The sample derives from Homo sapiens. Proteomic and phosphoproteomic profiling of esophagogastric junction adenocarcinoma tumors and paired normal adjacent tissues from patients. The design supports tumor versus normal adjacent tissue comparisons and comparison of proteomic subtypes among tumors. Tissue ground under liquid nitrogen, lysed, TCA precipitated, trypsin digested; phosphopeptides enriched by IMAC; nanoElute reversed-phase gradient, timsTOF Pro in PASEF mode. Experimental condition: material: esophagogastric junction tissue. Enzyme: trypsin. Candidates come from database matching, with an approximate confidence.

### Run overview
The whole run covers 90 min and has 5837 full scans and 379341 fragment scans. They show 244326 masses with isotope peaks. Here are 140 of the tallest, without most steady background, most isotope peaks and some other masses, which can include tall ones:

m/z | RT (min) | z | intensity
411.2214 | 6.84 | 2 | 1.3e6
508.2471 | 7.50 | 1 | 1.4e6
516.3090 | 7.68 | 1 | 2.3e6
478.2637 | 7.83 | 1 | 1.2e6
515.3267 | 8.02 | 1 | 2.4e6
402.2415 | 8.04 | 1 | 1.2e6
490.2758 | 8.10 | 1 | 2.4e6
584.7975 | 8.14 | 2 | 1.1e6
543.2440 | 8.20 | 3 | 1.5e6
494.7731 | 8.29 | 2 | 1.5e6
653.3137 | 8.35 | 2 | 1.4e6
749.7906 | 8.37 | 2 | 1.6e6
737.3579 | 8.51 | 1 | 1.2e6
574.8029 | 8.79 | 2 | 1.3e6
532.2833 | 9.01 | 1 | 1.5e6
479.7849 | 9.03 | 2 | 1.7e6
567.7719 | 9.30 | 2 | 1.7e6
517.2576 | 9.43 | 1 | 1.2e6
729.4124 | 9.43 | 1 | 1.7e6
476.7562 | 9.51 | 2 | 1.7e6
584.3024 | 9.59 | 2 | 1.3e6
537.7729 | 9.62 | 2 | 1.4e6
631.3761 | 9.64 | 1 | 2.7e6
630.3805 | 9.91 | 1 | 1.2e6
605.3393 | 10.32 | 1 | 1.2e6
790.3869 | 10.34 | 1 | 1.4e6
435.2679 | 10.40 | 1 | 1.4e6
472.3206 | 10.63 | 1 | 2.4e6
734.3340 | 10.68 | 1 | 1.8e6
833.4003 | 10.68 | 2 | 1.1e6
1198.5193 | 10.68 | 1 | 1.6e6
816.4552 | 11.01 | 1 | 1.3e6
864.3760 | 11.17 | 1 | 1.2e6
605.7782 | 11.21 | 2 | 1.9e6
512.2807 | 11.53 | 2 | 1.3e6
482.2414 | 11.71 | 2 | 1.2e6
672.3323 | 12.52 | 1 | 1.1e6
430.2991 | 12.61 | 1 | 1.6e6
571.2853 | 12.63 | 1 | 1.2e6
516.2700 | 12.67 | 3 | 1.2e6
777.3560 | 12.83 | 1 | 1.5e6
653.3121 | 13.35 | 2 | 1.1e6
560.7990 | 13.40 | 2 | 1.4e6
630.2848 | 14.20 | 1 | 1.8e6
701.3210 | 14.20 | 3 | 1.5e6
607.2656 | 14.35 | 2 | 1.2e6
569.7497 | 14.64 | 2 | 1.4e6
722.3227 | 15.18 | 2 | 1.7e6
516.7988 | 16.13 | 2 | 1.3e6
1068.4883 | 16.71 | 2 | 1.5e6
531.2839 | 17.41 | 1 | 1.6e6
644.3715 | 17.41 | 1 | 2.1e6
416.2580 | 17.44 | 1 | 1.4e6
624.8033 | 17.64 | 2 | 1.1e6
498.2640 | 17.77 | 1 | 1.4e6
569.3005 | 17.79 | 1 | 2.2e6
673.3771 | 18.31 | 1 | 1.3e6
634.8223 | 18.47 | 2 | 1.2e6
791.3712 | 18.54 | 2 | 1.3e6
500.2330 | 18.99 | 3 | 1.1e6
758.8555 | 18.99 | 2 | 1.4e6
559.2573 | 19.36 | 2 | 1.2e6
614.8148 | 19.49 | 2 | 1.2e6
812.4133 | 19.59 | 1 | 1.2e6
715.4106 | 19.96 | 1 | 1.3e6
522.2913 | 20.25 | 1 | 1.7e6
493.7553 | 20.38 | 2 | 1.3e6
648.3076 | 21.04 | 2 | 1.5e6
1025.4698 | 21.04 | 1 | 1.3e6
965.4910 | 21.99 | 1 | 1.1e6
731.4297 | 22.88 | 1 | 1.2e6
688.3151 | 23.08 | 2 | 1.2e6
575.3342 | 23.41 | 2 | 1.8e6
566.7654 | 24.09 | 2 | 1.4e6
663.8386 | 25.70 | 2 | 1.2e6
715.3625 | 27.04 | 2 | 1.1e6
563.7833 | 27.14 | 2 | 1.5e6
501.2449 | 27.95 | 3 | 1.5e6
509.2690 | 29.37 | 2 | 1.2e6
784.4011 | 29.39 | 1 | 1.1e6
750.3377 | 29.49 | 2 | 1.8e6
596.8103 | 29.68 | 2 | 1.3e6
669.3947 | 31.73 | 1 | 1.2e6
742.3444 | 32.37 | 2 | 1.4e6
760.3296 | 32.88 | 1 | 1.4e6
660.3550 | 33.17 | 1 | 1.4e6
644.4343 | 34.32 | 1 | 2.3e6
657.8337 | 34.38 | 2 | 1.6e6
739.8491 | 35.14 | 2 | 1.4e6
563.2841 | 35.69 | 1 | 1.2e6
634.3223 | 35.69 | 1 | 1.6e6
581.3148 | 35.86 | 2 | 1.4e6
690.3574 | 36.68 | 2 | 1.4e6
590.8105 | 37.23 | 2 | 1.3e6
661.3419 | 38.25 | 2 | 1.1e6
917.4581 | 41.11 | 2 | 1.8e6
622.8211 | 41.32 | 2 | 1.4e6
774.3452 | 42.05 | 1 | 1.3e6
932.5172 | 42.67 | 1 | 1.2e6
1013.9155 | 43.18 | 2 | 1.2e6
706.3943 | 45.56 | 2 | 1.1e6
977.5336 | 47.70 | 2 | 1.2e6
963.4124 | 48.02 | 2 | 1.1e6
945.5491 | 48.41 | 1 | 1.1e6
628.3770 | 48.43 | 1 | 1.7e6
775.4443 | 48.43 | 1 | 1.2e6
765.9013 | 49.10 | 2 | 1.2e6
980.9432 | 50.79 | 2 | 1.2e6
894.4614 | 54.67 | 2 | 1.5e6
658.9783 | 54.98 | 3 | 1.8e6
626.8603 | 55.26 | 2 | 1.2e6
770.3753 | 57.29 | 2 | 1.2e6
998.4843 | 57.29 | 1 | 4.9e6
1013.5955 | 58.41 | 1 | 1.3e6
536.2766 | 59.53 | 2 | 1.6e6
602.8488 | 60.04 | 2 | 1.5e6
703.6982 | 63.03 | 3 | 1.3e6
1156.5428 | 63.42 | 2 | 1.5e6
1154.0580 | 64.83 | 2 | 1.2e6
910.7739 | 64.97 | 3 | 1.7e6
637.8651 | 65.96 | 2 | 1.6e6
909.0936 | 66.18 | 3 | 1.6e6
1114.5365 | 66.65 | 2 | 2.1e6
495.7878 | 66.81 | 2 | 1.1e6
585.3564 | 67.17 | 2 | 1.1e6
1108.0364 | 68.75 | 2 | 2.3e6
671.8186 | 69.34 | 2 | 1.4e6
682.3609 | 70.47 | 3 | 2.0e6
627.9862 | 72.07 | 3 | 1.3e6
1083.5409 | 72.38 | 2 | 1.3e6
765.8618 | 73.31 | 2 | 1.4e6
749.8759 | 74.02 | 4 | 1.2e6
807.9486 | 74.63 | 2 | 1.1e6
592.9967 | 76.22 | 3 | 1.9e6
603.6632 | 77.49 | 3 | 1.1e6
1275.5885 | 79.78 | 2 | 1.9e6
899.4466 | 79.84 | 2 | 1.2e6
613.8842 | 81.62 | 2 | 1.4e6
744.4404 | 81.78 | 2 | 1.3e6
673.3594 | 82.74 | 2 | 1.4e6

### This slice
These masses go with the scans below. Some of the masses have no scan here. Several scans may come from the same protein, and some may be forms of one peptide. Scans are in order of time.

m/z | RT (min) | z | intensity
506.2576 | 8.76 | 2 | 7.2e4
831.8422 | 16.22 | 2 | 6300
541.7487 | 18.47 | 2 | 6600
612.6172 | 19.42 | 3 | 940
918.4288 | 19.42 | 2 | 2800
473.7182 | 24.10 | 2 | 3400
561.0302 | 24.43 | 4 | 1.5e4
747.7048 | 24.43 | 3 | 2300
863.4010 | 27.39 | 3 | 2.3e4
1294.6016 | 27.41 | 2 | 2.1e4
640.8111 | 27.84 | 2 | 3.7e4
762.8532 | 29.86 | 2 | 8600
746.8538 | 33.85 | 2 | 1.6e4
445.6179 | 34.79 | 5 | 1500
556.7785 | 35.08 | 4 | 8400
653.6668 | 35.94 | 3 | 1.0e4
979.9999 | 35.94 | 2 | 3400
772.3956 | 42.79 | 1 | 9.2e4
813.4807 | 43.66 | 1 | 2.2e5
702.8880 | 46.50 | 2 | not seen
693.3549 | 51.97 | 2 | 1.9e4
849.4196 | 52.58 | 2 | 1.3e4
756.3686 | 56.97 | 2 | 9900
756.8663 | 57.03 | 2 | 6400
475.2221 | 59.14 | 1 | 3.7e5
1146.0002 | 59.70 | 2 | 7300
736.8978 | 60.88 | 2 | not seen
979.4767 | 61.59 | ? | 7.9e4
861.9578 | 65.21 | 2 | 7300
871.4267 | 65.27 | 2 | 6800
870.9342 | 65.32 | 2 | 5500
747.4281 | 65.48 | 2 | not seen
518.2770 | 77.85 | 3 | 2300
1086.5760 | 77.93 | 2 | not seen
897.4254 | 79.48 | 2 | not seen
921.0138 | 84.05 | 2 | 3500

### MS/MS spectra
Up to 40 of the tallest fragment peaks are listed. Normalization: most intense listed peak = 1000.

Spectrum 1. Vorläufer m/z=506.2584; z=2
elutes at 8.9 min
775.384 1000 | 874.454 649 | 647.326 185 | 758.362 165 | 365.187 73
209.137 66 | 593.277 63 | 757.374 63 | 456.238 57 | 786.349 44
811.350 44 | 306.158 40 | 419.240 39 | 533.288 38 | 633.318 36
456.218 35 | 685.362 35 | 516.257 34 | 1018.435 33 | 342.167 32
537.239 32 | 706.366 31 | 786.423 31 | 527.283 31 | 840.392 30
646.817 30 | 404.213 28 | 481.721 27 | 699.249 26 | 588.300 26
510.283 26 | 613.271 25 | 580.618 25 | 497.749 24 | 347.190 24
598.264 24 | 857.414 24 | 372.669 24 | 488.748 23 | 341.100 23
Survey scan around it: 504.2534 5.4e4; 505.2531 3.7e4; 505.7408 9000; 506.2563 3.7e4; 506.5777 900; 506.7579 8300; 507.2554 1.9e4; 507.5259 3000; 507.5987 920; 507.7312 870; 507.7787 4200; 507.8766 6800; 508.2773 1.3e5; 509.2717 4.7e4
Assignment: HVQNNLMR [99%]
Peak identities: {"306.158": "y2", "419.240": "y3", "533.288": "y4", "647.326": "y5", "775.384": "y6", "874.454": "y7", "365.187": "b3", "593.277": "b5", "706.366": "b6", "516.257": "y4-17", "758.362": "y6-17", "857.414": "y7-17", "209.137": "a2", "497.749": "precursor-17^2+", "456.218": "int. VQNN"}

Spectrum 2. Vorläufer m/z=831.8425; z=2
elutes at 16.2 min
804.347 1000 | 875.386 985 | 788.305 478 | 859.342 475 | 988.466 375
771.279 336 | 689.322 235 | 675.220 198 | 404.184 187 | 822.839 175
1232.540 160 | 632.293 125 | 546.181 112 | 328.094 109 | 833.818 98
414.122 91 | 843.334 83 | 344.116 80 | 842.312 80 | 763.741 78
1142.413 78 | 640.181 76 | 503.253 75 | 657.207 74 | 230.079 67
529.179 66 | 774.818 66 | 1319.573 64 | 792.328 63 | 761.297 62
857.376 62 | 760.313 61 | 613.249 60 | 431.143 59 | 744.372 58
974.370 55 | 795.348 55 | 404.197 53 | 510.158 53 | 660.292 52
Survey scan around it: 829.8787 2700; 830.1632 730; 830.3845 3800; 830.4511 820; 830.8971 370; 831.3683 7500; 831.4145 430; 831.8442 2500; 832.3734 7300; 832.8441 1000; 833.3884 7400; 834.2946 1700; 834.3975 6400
Assignment: GGNDSDELAN(+0.98)GEVGGDR [99%]
Peak identities: {"404.184": "y4", "503.253": "y5", "632.293": "y6", "689.322": "y7", "804.347": "y8", "875.386": "y9", "988.466": "y10", "1232.540": "y12", "1319.573": "y13", "660.292": "y13^2+", "774.818": "y15^2+", "344.116": "b4", "546.181": "b6", "675.220": "b7", "788.305": "b8", "859.342": "b9", "974.370": "b10", "857.376": "y9-18", "414.122": "b5-17", "657.207": "b7-18", "771.279": "b8-17", "842.312": "b9-17", "1142.413": "b12-18", "760.313": "a8", "822.839": "precursor-18^2+"}

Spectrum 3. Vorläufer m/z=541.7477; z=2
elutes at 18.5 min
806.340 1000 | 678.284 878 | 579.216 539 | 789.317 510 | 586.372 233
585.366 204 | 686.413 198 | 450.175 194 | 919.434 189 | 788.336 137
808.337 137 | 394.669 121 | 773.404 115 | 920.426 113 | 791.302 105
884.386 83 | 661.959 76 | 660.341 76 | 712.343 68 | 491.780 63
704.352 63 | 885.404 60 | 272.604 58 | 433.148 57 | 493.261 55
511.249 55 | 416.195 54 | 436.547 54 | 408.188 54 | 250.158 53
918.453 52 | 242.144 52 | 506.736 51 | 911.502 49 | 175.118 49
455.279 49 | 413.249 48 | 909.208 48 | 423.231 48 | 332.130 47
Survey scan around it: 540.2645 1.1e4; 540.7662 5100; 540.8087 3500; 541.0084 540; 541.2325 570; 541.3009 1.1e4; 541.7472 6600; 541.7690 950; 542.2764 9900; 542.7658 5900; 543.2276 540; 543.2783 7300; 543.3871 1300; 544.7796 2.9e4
Assignment: YLQVEC(+57.02)DR [99%]
Peak identities: {"175.118": "y1", "450.175": "y3", "579.216": "y4", "678.284": "y5", "806.340": "y6", "919.434": "y7", "433.148": "y3-17", "788.336": "y6-18", "789.317": "y6-17", "394.669": "y6-18^2+"}

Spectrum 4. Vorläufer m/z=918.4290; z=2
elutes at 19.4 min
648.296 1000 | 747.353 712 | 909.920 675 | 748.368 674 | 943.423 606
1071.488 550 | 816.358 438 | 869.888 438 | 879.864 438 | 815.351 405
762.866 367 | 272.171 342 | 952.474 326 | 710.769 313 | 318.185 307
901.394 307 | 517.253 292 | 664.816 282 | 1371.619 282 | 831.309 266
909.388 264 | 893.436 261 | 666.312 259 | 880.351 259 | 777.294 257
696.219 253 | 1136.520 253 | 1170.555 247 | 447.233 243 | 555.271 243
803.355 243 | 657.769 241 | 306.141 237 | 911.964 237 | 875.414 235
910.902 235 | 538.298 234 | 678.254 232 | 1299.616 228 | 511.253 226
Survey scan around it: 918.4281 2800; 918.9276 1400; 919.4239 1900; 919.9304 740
Assignment: EPPAAAEVQGAGNENEPR [85%]
Peak identities: {"272.171": "y2", "815.351": "y7", "943.423": "y9", "1071.488": "y10", "1170.555": "y11", "1299.616": "y12", "666.312": "b7", "893.436": "b9", "306.141": "b3-18", "648.296": "b7-18", "875.414": "b9-18", "909.920": "precursor-17^2+"}

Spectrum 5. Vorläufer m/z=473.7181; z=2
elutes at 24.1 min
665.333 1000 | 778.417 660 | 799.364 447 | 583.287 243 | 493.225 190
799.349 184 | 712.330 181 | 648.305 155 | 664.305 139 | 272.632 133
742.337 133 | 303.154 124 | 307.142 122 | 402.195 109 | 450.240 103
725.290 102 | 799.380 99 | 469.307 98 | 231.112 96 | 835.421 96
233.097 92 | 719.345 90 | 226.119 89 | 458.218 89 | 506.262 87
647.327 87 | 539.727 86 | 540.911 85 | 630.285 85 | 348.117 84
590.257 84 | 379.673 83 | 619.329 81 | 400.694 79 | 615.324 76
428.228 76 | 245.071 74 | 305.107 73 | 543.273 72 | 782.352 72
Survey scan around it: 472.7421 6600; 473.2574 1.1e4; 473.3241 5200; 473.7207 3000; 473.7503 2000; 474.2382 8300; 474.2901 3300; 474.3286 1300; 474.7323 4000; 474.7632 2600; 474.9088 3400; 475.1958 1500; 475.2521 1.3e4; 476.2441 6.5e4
Assignment: FSEYLC(+57.02)K [98%]
Peak identities: {"307.142": "y2", "583.287": "y4", "712.330": "y5", "799.364": "y6", "782.352": "y6-17"}

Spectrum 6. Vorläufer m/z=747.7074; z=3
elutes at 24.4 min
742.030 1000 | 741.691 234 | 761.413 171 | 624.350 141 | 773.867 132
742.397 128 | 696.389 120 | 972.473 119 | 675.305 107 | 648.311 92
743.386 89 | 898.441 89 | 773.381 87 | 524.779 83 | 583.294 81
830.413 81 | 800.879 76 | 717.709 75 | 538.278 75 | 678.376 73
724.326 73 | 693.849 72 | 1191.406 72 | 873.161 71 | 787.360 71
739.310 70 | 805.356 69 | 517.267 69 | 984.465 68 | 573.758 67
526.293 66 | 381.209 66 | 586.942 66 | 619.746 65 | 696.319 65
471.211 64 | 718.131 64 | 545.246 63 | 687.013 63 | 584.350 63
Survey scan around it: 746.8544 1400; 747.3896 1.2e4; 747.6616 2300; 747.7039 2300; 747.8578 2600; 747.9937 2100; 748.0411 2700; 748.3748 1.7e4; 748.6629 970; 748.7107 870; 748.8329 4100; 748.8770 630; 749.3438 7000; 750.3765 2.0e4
Assignment: QGIFHIHEAC(+57.02)SSIHVNHVR [90%]
Peak identities: {"624.350": "y5", "761.413": "y6", "381.209": "y6^2+", "524.779": "y9^2+", "773.381": "y13^2+", "898.441": "y15^2+", "583.294": "b5", "696.389": "b6", "517.267": "b9^2+", "984.465": "b17^2+", "696.319": "y12-17^2+", "678.376": "b6-18", "675.305": "b12-18^2+", "800.879": "b14-17^2+", "741.691": "precursor-18^3+", "742.030": "precursor-17^3+"}

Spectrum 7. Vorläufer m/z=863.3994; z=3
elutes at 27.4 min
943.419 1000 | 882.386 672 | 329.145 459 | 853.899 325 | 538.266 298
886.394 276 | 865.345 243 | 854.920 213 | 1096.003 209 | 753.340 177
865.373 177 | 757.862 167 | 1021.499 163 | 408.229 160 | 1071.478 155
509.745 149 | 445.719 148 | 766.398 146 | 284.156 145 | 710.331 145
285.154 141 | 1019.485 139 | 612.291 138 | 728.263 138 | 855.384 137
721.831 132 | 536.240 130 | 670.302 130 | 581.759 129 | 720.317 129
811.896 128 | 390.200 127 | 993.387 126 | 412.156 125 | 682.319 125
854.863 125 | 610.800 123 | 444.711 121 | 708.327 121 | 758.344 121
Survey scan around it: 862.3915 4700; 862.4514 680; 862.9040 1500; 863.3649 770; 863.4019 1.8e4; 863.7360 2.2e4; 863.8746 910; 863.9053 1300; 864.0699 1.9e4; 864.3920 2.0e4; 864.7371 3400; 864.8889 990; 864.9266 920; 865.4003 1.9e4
Assignment: AQEAPGQAEPPAAAEVQGAGNENEPR [90%]
Peak identities: {"758.344": "y6", "886.394": "y8", "943.419": "y9", "1071.478": "y10", "536.240": "y10^2+", "853.899": "y17^2+", "329.145": "b3", "682.319": "b7", "753.340": "b8", "882.386": "b9", "865.373": "b9-17", "285.154": "int. VQG"}

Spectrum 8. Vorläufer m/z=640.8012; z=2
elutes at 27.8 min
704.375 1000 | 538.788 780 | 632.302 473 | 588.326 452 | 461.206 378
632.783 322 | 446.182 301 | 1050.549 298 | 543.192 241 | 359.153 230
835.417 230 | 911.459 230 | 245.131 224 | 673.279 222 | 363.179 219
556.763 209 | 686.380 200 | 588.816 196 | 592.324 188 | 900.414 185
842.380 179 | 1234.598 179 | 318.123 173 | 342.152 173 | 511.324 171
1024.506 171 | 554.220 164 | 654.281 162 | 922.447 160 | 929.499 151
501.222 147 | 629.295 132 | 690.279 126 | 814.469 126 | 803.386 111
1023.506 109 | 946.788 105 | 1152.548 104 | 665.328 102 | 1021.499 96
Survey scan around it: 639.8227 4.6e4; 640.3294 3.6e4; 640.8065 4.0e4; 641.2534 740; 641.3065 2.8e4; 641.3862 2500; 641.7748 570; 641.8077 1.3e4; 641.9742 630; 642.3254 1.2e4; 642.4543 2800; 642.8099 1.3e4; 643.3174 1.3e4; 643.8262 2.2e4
Assignment: QETSMILDSEK [99%]
Peak identities: {"363.179": "y3", "704.375": "y6", "835.417": "y7", "922.447": "y8", "1023.506": "y9", "1152.548": "y10", "359.153": "b3", "446.182": "b4", "803.386": "b7", "673.279": "b6-17", "900.414": "b8-18"}

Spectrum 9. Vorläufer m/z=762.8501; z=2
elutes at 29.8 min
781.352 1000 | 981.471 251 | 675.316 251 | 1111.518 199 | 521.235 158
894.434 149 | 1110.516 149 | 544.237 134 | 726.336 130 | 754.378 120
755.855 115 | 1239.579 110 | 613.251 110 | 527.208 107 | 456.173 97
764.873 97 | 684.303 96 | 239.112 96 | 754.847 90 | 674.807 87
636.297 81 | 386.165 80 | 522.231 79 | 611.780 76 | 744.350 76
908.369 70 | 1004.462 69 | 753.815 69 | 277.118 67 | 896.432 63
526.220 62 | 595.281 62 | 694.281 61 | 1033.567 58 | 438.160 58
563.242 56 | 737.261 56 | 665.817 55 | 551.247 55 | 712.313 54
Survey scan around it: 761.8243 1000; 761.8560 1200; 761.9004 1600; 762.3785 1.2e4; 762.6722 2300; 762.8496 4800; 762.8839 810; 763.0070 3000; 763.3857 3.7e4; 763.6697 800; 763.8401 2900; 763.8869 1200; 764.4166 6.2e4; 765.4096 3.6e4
Assignment: SAQQESLPYNMEK [99%]
Peak identities: {"521.235": "y4", "684.303": "y5", "781.352": "y6", "894.434": "y7", "981.471": "y8", "1110.516": "y9", "544.237": "b5", "744.350": "b7", "1004.462": "b9", "674.807": "y11-18^2+", "675.316": "y11-17^2+", "526.220": "b5-18", "527.208": "b5-17", "613.251": "b6-18", "726.336": "b7-18", "386.165": "int. QQE", "1111.518": "y9 isotope"}

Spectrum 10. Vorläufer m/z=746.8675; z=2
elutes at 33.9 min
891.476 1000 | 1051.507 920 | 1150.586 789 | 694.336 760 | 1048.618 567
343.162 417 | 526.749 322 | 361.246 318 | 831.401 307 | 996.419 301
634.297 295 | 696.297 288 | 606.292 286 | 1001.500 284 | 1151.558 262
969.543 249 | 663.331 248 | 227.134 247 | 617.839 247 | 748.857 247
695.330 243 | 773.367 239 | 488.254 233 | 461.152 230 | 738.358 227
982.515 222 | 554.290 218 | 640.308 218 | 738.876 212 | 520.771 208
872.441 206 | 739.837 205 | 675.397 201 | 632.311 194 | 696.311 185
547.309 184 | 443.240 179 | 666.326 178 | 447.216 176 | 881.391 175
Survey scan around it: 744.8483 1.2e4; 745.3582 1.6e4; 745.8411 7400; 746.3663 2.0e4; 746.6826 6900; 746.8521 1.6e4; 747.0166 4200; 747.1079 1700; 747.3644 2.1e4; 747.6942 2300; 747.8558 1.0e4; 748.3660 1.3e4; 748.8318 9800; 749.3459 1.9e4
Assignment: NVEVC(+57.02)SENISTLK [99%]
Peak identities: {"361.246": "y3", "675.397": "y6", "891.476": "y8", "1051.507": "y9", "1150.586": "y10", "640.308": "y11^2+", "343.162": "b3", "738.358": "precursor-17^2+"}

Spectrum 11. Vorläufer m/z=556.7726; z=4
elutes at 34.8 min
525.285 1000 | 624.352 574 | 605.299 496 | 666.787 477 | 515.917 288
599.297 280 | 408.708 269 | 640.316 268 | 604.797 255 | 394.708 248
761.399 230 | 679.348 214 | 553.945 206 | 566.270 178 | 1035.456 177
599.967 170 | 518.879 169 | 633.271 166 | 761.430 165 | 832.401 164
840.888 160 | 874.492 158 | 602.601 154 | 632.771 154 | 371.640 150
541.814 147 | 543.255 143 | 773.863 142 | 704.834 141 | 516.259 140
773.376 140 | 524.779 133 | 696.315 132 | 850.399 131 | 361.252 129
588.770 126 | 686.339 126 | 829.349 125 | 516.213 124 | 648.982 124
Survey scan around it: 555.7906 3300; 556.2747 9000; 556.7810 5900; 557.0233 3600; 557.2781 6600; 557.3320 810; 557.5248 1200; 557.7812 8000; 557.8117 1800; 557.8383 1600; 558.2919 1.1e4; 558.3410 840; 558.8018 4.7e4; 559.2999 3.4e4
Against scan 6, the neutral mass is about 17.04 Da lighter. Recurring here: that scan's y5, y6, y9^2+ and y13^2+. Moved by the same mass: that scan's b6 to 679.348.
Assignment: (-17.03)-QGIFHIHEAC(+57.02)SSIHVNHVR [99%]
Peak identities: {"525.285": "y4", "624.352": "y5", "761.399": "y6", "874.492": "y7", "524.779": "y9^2+", "604.797": "y10^2+", "640.316": "y11^2+", "704.834": "y12^2+", "773.376": "y13^2+", "515.917": "y13^3+", "599.297": "y15^3+", "566.270": "b5", "679.348": "b6", "408.708": "b7^2+", "588.770": "b10^2+", "850.399": "b15^2+", "516.259": "y9-17^2+", "696.315": "y12-17^2+", "666.787": "b12-18^2+"}

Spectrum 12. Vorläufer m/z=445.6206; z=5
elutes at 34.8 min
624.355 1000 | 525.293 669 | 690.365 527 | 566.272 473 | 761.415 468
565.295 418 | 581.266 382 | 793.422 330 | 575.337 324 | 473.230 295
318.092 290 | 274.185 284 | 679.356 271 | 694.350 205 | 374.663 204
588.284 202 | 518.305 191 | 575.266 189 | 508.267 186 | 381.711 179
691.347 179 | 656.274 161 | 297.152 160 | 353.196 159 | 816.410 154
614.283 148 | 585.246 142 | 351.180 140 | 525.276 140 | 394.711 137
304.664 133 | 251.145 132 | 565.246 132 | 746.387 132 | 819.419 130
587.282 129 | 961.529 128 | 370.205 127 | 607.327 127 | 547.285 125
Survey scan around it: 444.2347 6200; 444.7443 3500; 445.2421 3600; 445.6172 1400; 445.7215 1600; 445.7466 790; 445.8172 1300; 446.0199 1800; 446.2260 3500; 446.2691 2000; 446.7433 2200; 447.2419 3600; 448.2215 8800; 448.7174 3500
Same neutral mass as scan 11, at another charge and at about the same time. Shared peaks include scan 11's b5, b6, y4, y5 and y6.
Assignment: (-17.03)-QGIFHIHEAC(+57.02)SSIHVNHVR [99%]
Peak identities: {"274.185": "y2", "525.293": "y4", "624.355": "y5", "761.415": "y6", "961.529": "y8", "566.272": "b5", "679.356": "b6", "816.410": "b7", "473.230": "b8^2+", "508.267": "y4-17", "607.327": "y5-17"}

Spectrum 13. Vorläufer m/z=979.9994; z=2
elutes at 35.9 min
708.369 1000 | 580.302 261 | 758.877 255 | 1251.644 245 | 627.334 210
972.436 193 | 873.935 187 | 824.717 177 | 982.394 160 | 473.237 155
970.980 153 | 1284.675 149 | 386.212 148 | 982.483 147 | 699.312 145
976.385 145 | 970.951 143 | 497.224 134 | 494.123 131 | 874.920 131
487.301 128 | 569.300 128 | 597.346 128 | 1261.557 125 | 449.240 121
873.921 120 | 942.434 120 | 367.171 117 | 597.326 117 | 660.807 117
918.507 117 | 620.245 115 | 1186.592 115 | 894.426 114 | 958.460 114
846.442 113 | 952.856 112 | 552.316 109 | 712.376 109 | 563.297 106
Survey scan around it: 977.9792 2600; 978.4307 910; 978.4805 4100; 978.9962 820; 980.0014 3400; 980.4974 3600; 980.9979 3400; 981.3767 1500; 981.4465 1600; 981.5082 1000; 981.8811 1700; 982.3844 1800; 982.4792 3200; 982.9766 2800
Assignment: IVETHQPIVETYYGPGR [90%]
Peak identities: {"386.212": "y4", "942.434": "y8", "1251.644": "y11", "758.877": "y13^2+", "873.921": "y15^2+", "580.302": "b5", "708.369": "b6", "918.507": "b8", "552.316": "a5", "970.980": "precursor-18^2+", "367.171": "int. THQ"}

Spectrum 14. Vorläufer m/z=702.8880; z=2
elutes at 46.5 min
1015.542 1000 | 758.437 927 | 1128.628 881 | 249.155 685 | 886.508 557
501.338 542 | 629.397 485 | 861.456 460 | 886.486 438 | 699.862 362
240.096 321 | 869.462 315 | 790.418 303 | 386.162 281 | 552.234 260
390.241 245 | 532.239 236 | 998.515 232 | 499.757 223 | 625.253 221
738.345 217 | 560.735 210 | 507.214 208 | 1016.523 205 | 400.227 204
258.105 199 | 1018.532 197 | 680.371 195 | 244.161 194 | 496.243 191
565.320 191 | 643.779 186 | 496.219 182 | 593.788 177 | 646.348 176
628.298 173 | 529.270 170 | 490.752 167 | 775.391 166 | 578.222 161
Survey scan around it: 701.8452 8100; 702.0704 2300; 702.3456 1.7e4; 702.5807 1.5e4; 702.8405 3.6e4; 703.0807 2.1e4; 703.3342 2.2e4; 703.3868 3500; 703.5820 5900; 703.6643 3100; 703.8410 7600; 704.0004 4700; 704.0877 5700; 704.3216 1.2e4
Assignment: IYLEQEQQILK [99%]
Peak identities: {"501.338": "y4", "629.397": "y5", "758.437": "y6", "886.508": "y7", "1015.542": "y8", "1128.628": "y9", "646.348": "y10^2+", "390.241": "b3", "869.462": "y7-17", "998.515": "y8-17", "499.757": "y8-17^2+", "249.155": "a2"}

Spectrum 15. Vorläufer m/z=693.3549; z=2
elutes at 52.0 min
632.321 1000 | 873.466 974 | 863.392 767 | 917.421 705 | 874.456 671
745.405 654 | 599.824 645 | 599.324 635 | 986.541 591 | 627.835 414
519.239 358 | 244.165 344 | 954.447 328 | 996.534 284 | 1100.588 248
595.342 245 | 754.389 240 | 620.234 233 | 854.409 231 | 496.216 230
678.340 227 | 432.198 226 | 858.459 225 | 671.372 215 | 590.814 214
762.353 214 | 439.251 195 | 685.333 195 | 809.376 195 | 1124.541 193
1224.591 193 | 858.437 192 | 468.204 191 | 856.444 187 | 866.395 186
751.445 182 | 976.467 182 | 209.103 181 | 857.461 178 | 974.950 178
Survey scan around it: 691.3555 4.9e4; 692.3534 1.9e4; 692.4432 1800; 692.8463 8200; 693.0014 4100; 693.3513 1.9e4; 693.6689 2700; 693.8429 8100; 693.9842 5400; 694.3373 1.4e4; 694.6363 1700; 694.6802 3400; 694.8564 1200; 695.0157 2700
Assignment: MGPNLQLIEGDAK [99%]
Peak identities: {"519.239": "y5", "632.321": "y6", "745.405": "y7", "873.466": "y8", "986.541": "y9", "1100.588": "y10", "599.324": "y11^2+", "627.835": "y12^2+", "754.389": "b7", "856.444": "y8-17", "590.814": "y11-17^2+", "496.216": "b5-17", "599.824": "y11^2+ isotope"}
Likely interfering peptide: KIGDEYFTFITDC(+57.02)KDPK (3+, m/z 693.00): y2 244.165, y7 863.392, b8 954.447, y8 976.467, y10 1224.591

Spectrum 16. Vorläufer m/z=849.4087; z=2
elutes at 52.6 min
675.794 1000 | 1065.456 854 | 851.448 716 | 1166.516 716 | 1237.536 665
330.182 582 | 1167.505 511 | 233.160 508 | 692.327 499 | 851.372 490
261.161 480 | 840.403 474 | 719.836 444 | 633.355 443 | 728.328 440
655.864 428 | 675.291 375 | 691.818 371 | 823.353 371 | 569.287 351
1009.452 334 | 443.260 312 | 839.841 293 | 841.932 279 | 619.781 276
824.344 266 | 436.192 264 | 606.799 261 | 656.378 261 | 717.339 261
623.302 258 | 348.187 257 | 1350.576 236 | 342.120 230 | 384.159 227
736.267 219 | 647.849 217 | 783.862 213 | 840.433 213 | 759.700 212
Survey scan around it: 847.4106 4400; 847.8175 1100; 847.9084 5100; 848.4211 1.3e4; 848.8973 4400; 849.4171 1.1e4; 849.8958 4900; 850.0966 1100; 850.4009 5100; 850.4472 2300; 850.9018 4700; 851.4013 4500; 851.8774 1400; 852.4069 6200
Assignment: LFSLATGGQNEEEFR [90%]
Peak identities: {"823.353": "y6", "1065.456": "y9", "1166.516": "y10", "1237.536": "y11", "261.161": "b2", "348.187": "b3", "633.355": "b6", "783.862": "y14-18^2+", "330.182": "b3-18", "443.260": "b4-18", "233.160": "a2", "840.403": "precursor-18^2+"}

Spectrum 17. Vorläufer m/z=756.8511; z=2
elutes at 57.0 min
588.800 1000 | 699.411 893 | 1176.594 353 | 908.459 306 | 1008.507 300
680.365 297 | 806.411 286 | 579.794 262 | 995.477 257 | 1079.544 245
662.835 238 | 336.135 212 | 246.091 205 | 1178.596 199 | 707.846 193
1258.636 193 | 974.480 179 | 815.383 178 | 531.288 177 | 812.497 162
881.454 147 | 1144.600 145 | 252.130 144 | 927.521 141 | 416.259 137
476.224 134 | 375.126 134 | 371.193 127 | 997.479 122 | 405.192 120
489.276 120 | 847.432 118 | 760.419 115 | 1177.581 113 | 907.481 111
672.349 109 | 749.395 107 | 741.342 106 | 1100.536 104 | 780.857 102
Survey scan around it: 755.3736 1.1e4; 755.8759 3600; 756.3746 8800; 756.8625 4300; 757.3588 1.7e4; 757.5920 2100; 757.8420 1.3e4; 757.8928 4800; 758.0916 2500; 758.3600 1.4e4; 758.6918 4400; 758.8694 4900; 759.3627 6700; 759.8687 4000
Assignment: MGFPATTFQDIQR at M+1 [60%]
Peak identities: {"416.259": "y3", "531.288": "y4", "806.411": "y6", "1008.507": "y8", "1079.544": "y9", "1176.594": "y10", "588.800": "y10^2+", "336.135": "b3", "579.794": "y10-18^2+", "371.193": "int. PATT"}

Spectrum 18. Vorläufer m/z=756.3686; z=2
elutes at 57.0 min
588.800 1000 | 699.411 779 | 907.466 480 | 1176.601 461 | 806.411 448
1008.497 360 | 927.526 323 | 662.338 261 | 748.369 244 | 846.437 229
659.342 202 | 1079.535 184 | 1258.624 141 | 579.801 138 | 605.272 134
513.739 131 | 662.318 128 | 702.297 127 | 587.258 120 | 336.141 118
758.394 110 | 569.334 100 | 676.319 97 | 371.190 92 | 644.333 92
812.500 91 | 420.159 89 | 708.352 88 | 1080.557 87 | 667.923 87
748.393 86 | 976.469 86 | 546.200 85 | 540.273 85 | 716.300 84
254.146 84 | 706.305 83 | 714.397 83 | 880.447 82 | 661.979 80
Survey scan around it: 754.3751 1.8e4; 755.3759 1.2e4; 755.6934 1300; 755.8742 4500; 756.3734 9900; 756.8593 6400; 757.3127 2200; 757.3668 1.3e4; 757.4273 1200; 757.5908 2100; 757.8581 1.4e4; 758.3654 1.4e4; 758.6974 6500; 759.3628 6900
Assignment: MGFPATTFQDIQR [99%]
Peak identities: {"659.342": "y5", "806.411": "y6", "907.466": "y7", "1008.497": "y8", "1079.535": "y9", "540.273": "y9^2+", "1176.601": "y10", "588.800": "y10^2+", "662.338": "y11^2+", "336.141": "b3", "605.272": "b6", "579.801": "y10-18^2+", "587.258": "b6-18", "371.190": "int. PATT"}

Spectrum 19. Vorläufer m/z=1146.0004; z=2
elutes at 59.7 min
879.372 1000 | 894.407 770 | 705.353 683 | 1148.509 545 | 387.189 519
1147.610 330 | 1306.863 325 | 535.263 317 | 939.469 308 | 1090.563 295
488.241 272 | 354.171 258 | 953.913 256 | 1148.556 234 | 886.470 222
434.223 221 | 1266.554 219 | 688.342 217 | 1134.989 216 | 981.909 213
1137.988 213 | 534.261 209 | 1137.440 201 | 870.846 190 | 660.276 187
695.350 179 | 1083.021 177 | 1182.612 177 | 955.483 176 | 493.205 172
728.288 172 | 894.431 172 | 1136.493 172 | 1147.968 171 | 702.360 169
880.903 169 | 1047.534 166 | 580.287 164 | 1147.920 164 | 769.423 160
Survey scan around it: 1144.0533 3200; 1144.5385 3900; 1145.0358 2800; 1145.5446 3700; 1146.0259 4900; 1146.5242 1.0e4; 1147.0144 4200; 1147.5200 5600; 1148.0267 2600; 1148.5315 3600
Assignment: unidentified

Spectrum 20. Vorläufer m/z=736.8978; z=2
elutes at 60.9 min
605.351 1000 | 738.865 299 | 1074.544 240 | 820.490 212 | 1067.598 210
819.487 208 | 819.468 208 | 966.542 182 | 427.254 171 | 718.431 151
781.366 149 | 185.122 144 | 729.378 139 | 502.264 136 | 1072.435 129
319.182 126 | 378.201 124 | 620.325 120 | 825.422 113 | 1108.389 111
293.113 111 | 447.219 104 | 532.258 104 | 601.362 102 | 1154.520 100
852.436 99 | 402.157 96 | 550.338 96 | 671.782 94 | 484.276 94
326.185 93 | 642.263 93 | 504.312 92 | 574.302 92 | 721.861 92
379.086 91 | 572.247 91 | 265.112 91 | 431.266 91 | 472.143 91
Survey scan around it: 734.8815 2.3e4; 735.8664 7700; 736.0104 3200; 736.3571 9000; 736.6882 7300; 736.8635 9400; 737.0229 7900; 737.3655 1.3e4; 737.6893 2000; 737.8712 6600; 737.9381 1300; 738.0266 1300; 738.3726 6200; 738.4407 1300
Assignment: YEITFTLPPVHR [99%]
Peak identities: {"605.351": "y5", "718.431": "y6", "819.487": "y7", "966.542": "y8", "1067.598": "y9", "293.113": "b2", "378.201": "a3", "820.490": "y7 isotope"}

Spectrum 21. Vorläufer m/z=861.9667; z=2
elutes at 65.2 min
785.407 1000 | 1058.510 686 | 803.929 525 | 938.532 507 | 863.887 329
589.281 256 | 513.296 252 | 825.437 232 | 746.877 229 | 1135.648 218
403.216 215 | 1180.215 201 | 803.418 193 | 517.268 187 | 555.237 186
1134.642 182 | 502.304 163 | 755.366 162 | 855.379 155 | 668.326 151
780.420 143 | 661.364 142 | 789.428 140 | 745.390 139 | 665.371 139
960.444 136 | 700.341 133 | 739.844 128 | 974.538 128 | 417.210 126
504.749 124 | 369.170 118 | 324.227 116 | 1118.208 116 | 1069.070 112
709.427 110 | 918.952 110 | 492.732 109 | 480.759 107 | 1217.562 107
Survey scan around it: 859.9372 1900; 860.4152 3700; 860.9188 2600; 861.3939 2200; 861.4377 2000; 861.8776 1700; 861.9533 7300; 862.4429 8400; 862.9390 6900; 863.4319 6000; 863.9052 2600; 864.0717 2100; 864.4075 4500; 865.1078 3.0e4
Assignment: HLQATHPIHWAVANK [40%] or KVGLDPSQLPVGENGIV at M+1 [20%]
More than one peptide fits the precursor and some of the fragments.
Peak identities under the best match: {"502.304": "y5", "825.437": "y7", "938.532": "y8", "785.407": "b7"}

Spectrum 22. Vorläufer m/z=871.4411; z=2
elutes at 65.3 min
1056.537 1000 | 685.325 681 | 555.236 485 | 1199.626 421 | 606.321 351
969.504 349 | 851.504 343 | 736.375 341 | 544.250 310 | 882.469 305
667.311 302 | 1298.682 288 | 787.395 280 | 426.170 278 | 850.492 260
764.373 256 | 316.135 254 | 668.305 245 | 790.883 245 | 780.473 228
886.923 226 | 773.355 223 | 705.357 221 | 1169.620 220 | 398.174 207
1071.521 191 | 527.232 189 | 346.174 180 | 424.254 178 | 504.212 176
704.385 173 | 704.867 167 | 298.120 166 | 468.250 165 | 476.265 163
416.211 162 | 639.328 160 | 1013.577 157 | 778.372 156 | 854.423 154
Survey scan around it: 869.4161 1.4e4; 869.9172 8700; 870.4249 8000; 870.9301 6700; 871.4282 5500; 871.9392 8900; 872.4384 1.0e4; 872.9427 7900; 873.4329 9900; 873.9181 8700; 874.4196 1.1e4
Assignment: EWQQISSLYTFNPK at M+1 [85%]
Peak identities: {"606.321": "y5", "882.469": "y7", "969.504": "y8", "1056.537": "y9", "1169.620": "y10", "316.135": "b2", "685.325": "b5", "704.867": "y12-17^2+", "298.120": "b2-18", "426.170": "b3-18", "667.311": "b5-18", "668.305": "b5-17", "416.211": "int. QISS"}

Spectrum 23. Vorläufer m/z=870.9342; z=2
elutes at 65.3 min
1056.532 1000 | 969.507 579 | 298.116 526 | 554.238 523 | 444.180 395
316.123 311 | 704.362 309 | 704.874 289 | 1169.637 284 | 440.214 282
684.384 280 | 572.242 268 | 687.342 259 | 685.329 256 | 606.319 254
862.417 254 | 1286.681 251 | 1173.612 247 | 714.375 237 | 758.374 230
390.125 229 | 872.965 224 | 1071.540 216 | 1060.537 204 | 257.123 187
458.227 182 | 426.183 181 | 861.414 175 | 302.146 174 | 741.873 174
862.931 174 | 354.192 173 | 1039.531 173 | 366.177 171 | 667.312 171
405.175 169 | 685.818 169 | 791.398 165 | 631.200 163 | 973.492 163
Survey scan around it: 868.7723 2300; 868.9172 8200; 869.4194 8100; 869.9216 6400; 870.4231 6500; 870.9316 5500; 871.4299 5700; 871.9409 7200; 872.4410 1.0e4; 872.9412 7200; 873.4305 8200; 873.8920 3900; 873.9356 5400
Assignment: EWQQISSLYTFNPK [90%]
Peak identities: {"606.319": "y5", "969.507": "y8", "1056.532": "y9", "1169.637": "y10", "316.123": "b2", "444.180": "b3", "572.242": "b4", "685.329": "b5", "704.362": "y12-18^2+", "298.116": "b2-18", "426.183": "b3-18", "554.238": "b4-18", "667.312": "b5-18", "862.417": "precursor-17^2+", "257.123": "int. QQ"}

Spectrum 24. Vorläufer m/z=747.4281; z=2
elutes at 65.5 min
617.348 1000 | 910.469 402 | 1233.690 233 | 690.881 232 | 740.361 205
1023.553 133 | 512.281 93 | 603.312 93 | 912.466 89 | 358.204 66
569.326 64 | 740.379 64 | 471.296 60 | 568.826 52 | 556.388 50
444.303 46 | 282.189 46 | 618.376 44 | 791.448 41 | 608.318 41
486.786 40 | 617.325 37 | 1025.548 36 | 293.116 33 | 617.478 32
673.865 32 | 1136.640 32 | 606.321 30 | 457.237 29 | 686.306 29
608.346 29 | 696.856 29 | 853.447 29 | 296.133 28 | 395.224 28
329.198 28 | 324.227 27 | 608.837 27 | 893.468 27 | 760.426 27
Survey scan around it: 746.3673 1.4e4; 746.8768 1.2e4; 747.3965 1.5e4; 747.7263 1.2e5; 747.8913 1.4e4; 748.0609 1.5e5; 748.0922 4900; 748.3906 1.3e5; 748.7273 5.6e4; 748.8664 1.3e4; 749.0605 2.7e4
Assignment: IFPLLGLHEEGLR [99%]
Peak identities: {"603.312": "y5", "740.361": "y6", "853.447": "y7", "910.469": "y8", "1023.553": "y9", "512.281": "y9^2+", "1136.640": "y10", "568.826": "y10^2+", "1233.690": "y11", "617.348": "y11^2+", "690.881": "y12^2+", "471.296": "b4", "457.237": "y4-17", "608.346": "y11-18^2+", "608.837": "y11-17^2+", "324.227": "int. PLL", "569.326": "y10^2+ isotope"}

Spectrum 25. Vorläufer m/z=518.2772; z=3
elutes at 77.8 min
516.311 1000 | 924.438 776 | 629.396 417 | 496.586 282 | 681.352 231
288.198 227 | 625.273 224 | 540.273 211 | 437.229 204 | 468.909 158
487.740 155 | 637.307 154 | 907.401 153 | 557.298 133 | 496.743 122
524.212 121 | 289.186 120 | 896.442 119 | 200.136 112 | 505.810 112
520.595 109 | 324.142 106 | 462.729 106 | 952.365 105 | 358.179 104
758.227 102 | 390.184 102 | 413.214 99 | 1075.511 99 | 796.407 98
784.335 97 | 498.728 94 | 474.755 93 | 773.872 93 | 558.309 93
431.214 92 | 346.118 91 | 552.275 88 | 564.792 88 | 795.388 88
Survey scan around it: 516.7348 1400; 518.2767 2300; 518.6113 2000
Assignment: LWHIMNEILDLR [99%]
Peak identities: {"288.198": "y2", "516.311": "y4", "629.396": "y5", "437.229": "b3", "681.352": "b5", "795.388": "b6", "924.438": "b7", "462.729": "b7^2+", "907.401": "b7-17", "896.442": "a7", "324.142": "int. WH"}

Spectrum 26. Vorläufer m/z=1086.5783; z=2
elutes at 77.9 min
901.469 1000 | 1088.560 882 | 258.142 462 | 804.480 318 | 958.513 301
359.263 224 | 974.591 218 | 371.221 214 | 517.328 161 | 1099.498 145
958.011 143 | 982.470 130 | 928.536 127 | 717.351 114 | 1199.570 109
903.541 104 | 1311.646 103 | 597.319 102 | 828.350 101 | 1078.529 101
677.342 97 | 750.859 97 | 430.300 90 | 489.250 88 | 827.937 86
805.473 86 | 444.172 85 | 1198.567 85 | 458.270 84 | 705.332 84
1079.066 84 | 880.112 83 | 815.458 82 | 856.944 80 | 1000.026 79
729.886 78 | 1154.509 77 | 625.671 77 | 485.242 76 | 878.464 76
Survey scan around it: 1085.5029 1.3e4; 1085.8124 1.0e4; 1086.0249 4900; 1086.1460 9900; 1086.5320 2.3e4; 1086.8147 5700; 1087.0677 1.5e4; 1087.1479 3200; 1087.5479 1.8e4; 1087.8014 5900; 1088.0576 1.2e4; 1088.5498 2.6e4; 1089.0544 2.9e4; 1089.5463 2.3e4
Assignment: SAVLPEMENQVAVSSLSAVIK [99%]
Peak identities: {"359.263": "y3", "430.300": "y4", "517.328": "y5", "804.480": "y8", "903.541": "y9", "974.591": "y10", "901.469": "y17^2+", "958.011": "y18^2+", "258.142": "b3", "371.221": "b4", "597.319": "b6", "1099.498": "b10", "1198.567": "b11", "958.513": "y18^2+ isotope", "1199.570": "b11 isotope"}

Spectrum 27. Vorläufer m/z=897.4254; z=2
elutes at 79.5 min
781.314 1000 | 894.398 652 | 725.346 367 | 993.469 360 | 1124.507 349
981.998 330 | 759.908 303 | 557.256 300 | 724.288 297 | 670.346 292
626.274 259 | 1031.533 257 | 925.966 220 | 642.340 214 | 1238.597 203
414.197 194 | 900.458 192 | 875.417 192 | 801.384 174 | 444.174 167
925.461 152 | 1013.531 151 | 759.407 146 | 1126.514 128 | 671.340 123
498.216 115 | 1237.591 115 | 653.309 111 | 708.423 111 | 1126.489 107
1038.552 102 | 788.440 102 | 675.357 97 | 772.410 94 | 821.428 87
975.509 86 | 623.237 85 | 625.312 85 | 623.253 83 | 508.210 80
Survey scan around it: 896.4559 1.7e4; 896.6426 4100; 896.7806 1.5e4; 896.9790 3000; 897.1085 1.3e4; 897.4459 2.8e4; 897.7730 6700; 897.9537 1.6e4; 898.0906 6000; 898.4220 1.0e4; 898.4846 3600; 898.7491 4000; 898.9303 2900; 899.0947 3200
Assignment: AEENLLMVLGTDMSDR [99%]
Peak identities: {"508.210": "y4", "623.253": "y5", "724.288": "y6", "781.314": "y7", "894.398": "y8", "993.469": "y9", "1124.507": "y10", "1237.591": "y11", "444.174": "b4", "557.256": "b5", "670.346": "b6", "801.384": "b7", "900.458": "b8", "1013.531": "b9", "653.309": "b6-17"}

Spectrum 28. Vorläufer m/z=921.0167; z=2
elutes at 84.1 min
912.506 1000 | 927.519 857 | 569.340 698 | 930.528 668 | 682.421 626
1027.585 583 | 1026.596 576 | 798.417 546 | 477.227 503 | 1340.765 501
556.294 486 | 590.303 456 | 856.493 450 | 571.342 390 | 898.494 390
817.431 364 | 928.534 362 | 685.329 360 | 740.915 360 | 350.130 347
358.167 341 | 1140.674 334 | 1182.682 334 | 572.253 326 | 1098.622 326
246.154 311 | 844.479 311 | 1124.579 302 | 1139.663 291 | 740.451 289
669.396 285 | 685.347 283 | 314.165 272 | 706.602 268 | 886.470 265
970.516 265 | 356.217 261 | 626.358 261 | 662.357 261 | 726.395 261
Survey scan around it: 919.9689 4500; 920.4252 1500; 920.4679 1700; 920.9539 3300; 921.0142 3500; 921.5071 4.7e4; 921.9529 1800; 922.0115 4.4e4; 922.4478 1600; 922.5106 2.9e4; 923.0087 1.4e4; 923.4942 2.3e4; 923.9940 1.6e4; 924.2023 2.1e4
Assignment: VFDSLVHIINLLQDSK [90%]
Peak identities: {"477.227": "y4", "590.303": "y5", "817.431": "y7", "930.528": "y8", "798.417": "b7", "626.358": "b11^2+", "1026.596": "y9-17", "912.506": "precursor-17^2+"}

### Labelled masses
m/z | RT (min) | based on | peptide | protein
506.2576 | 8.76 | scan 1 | HVQNNLMR | COG4
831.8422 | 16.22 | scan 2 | GGNDSDELAN(+0.98)GEVGGDR | MIA3
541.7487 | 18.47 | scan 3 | YLQVEC(+57.02)DR | COG4
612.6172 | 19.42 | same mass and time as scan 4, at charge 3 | EPPAAAEVQGAGNENEPR | NHERF1
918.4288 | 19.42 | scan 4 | EPPAAAEVQGAGNENEPR | NHERF1
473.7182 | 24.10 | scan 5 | FSEYLC(+57.02)K | COG4
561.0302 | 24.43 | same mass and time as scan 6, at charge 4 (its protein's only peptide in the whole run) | QGIFHIHEAC(+57.02)SSIHVNHVR | ACOT9 (rests on one peptide)
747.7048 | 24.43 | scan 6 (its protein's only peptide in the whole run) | QGIFHIHEAC(+57.02)SSIHVNHVR | ACOT9 (rests on one peptide)
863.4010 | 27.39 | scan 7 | AQEAPGQAEPPAAAEVQGAGNENEPR | NHERF1
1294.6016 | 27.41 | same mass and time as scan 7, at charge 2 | AQEAPGQAEPPAAAEVQGAGNENEPR | NHERF1
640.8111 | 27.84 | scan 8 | QETSMILDSEK | MIA3
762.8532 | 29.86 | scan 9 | SAQQESLPYNMEK | MIA3
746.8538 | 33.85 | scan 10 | NVEVC(+57.02)SENISTLK | COG4
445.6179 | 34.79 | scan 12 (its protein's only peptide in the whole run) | (-17.03)-QGIFHIHEAC(+57.02)SSIHVNHVR | ACOT9 (rests on one peptide)
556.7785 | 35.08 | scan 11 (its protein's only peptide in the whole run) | (-17.03)-QGIFHIHEAC(+57.02)SSIHVNHVR | ACOT9 (rests on one peptide)
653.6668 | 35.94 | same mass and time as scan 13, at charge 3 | IVETHQPIVETYYGPGR | COG4
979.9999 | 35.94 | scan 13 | IVETHQPIVETYYGPGR | COG4
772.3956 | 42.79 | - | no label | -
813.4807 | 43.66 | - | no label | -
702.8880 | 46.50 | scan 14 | IYLEQEQQILK | CALHM6
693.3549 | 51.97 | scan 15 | MGPNLQLIEGDAK | COG4
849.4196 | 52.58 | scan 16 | LFSLATGGQNEEEFR | DOCK4
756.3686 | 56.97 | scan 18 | MGFPATTFQDIQR | COG4
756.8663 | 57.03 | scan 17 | MGFPATTFQDIQR at M+1 (uncertain) | COG4, if the peptide is right
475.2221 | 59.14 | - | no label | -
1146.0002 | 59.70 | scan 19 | no label | -
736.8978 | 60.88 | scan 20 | YEITFTLPPVHR | ADISSP
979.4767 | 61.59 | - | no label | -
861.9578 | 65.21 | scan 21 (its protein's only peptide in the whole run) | HLQATHPIHWAVANK (only a guess) | ZBED6, if the peptide is right (rests on one peptide)
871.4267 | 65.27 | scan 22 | EWQQISSLYTFNPK at M+1 | CALHM6
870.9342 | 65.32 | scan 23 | EWQQISSLYTFNPK | CALHM6
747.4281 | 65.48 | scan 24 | IFPLLGLHEEGLR | COG4
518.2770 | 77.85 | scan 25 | LWHIMNEILDLR | DOCK4
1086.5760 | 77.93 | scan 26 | SAVLPEMENQVAVSSLSAVIK | MSH2
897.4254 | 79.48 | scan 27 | AEENLLMVLGTDMSDR | COG4
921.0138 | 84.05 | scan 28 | VFDSLVHIINLLQDSK | DOCK4

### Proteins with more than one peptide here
- Scans 1, 3, 5, 10, 13, 15, 18, 24 and 27: 9 peptides of Conserved oligomeric Golgi complex subunit 4 (COG4, Q9H9E3). These scans cover residues 80-92, 221-233, 235-241, 247-262, 282-298, 305-312, 333-340, 499-511 and 550-562 of its 785 residues. Scan 17 may belong here too.
- Scans 2, 8 and 9: 3 peptides of Transport and Golgi organization protein 1 homolog (MIA3, Q5JRA6). These scans cover residues 780-790, 961-973 and 1427-1443 of its 1907 residues.
- Scans 4 and 7: 2 peptides of Na(+)/H(+) exchange regulatory cofactor NHE-RF1 (NHERF1, O14745). These scans cover residues 113-138 of its 358 residues.
- Scans 14, 22 and 23: 2 peptides of Calcium homeostasis modulator protein 6 (CALHM6, Q5R3K3). These scans cover residues 212-222 and 256-269 of its 315 residues.
- Scans 16, 25 and 28: 3 peptides of Dedicator of cytokinesis protein 4 (DOCK4, Q8N1I0). These scans cover residues 115-126, 638-653 and 718-732 of its 1966 residues.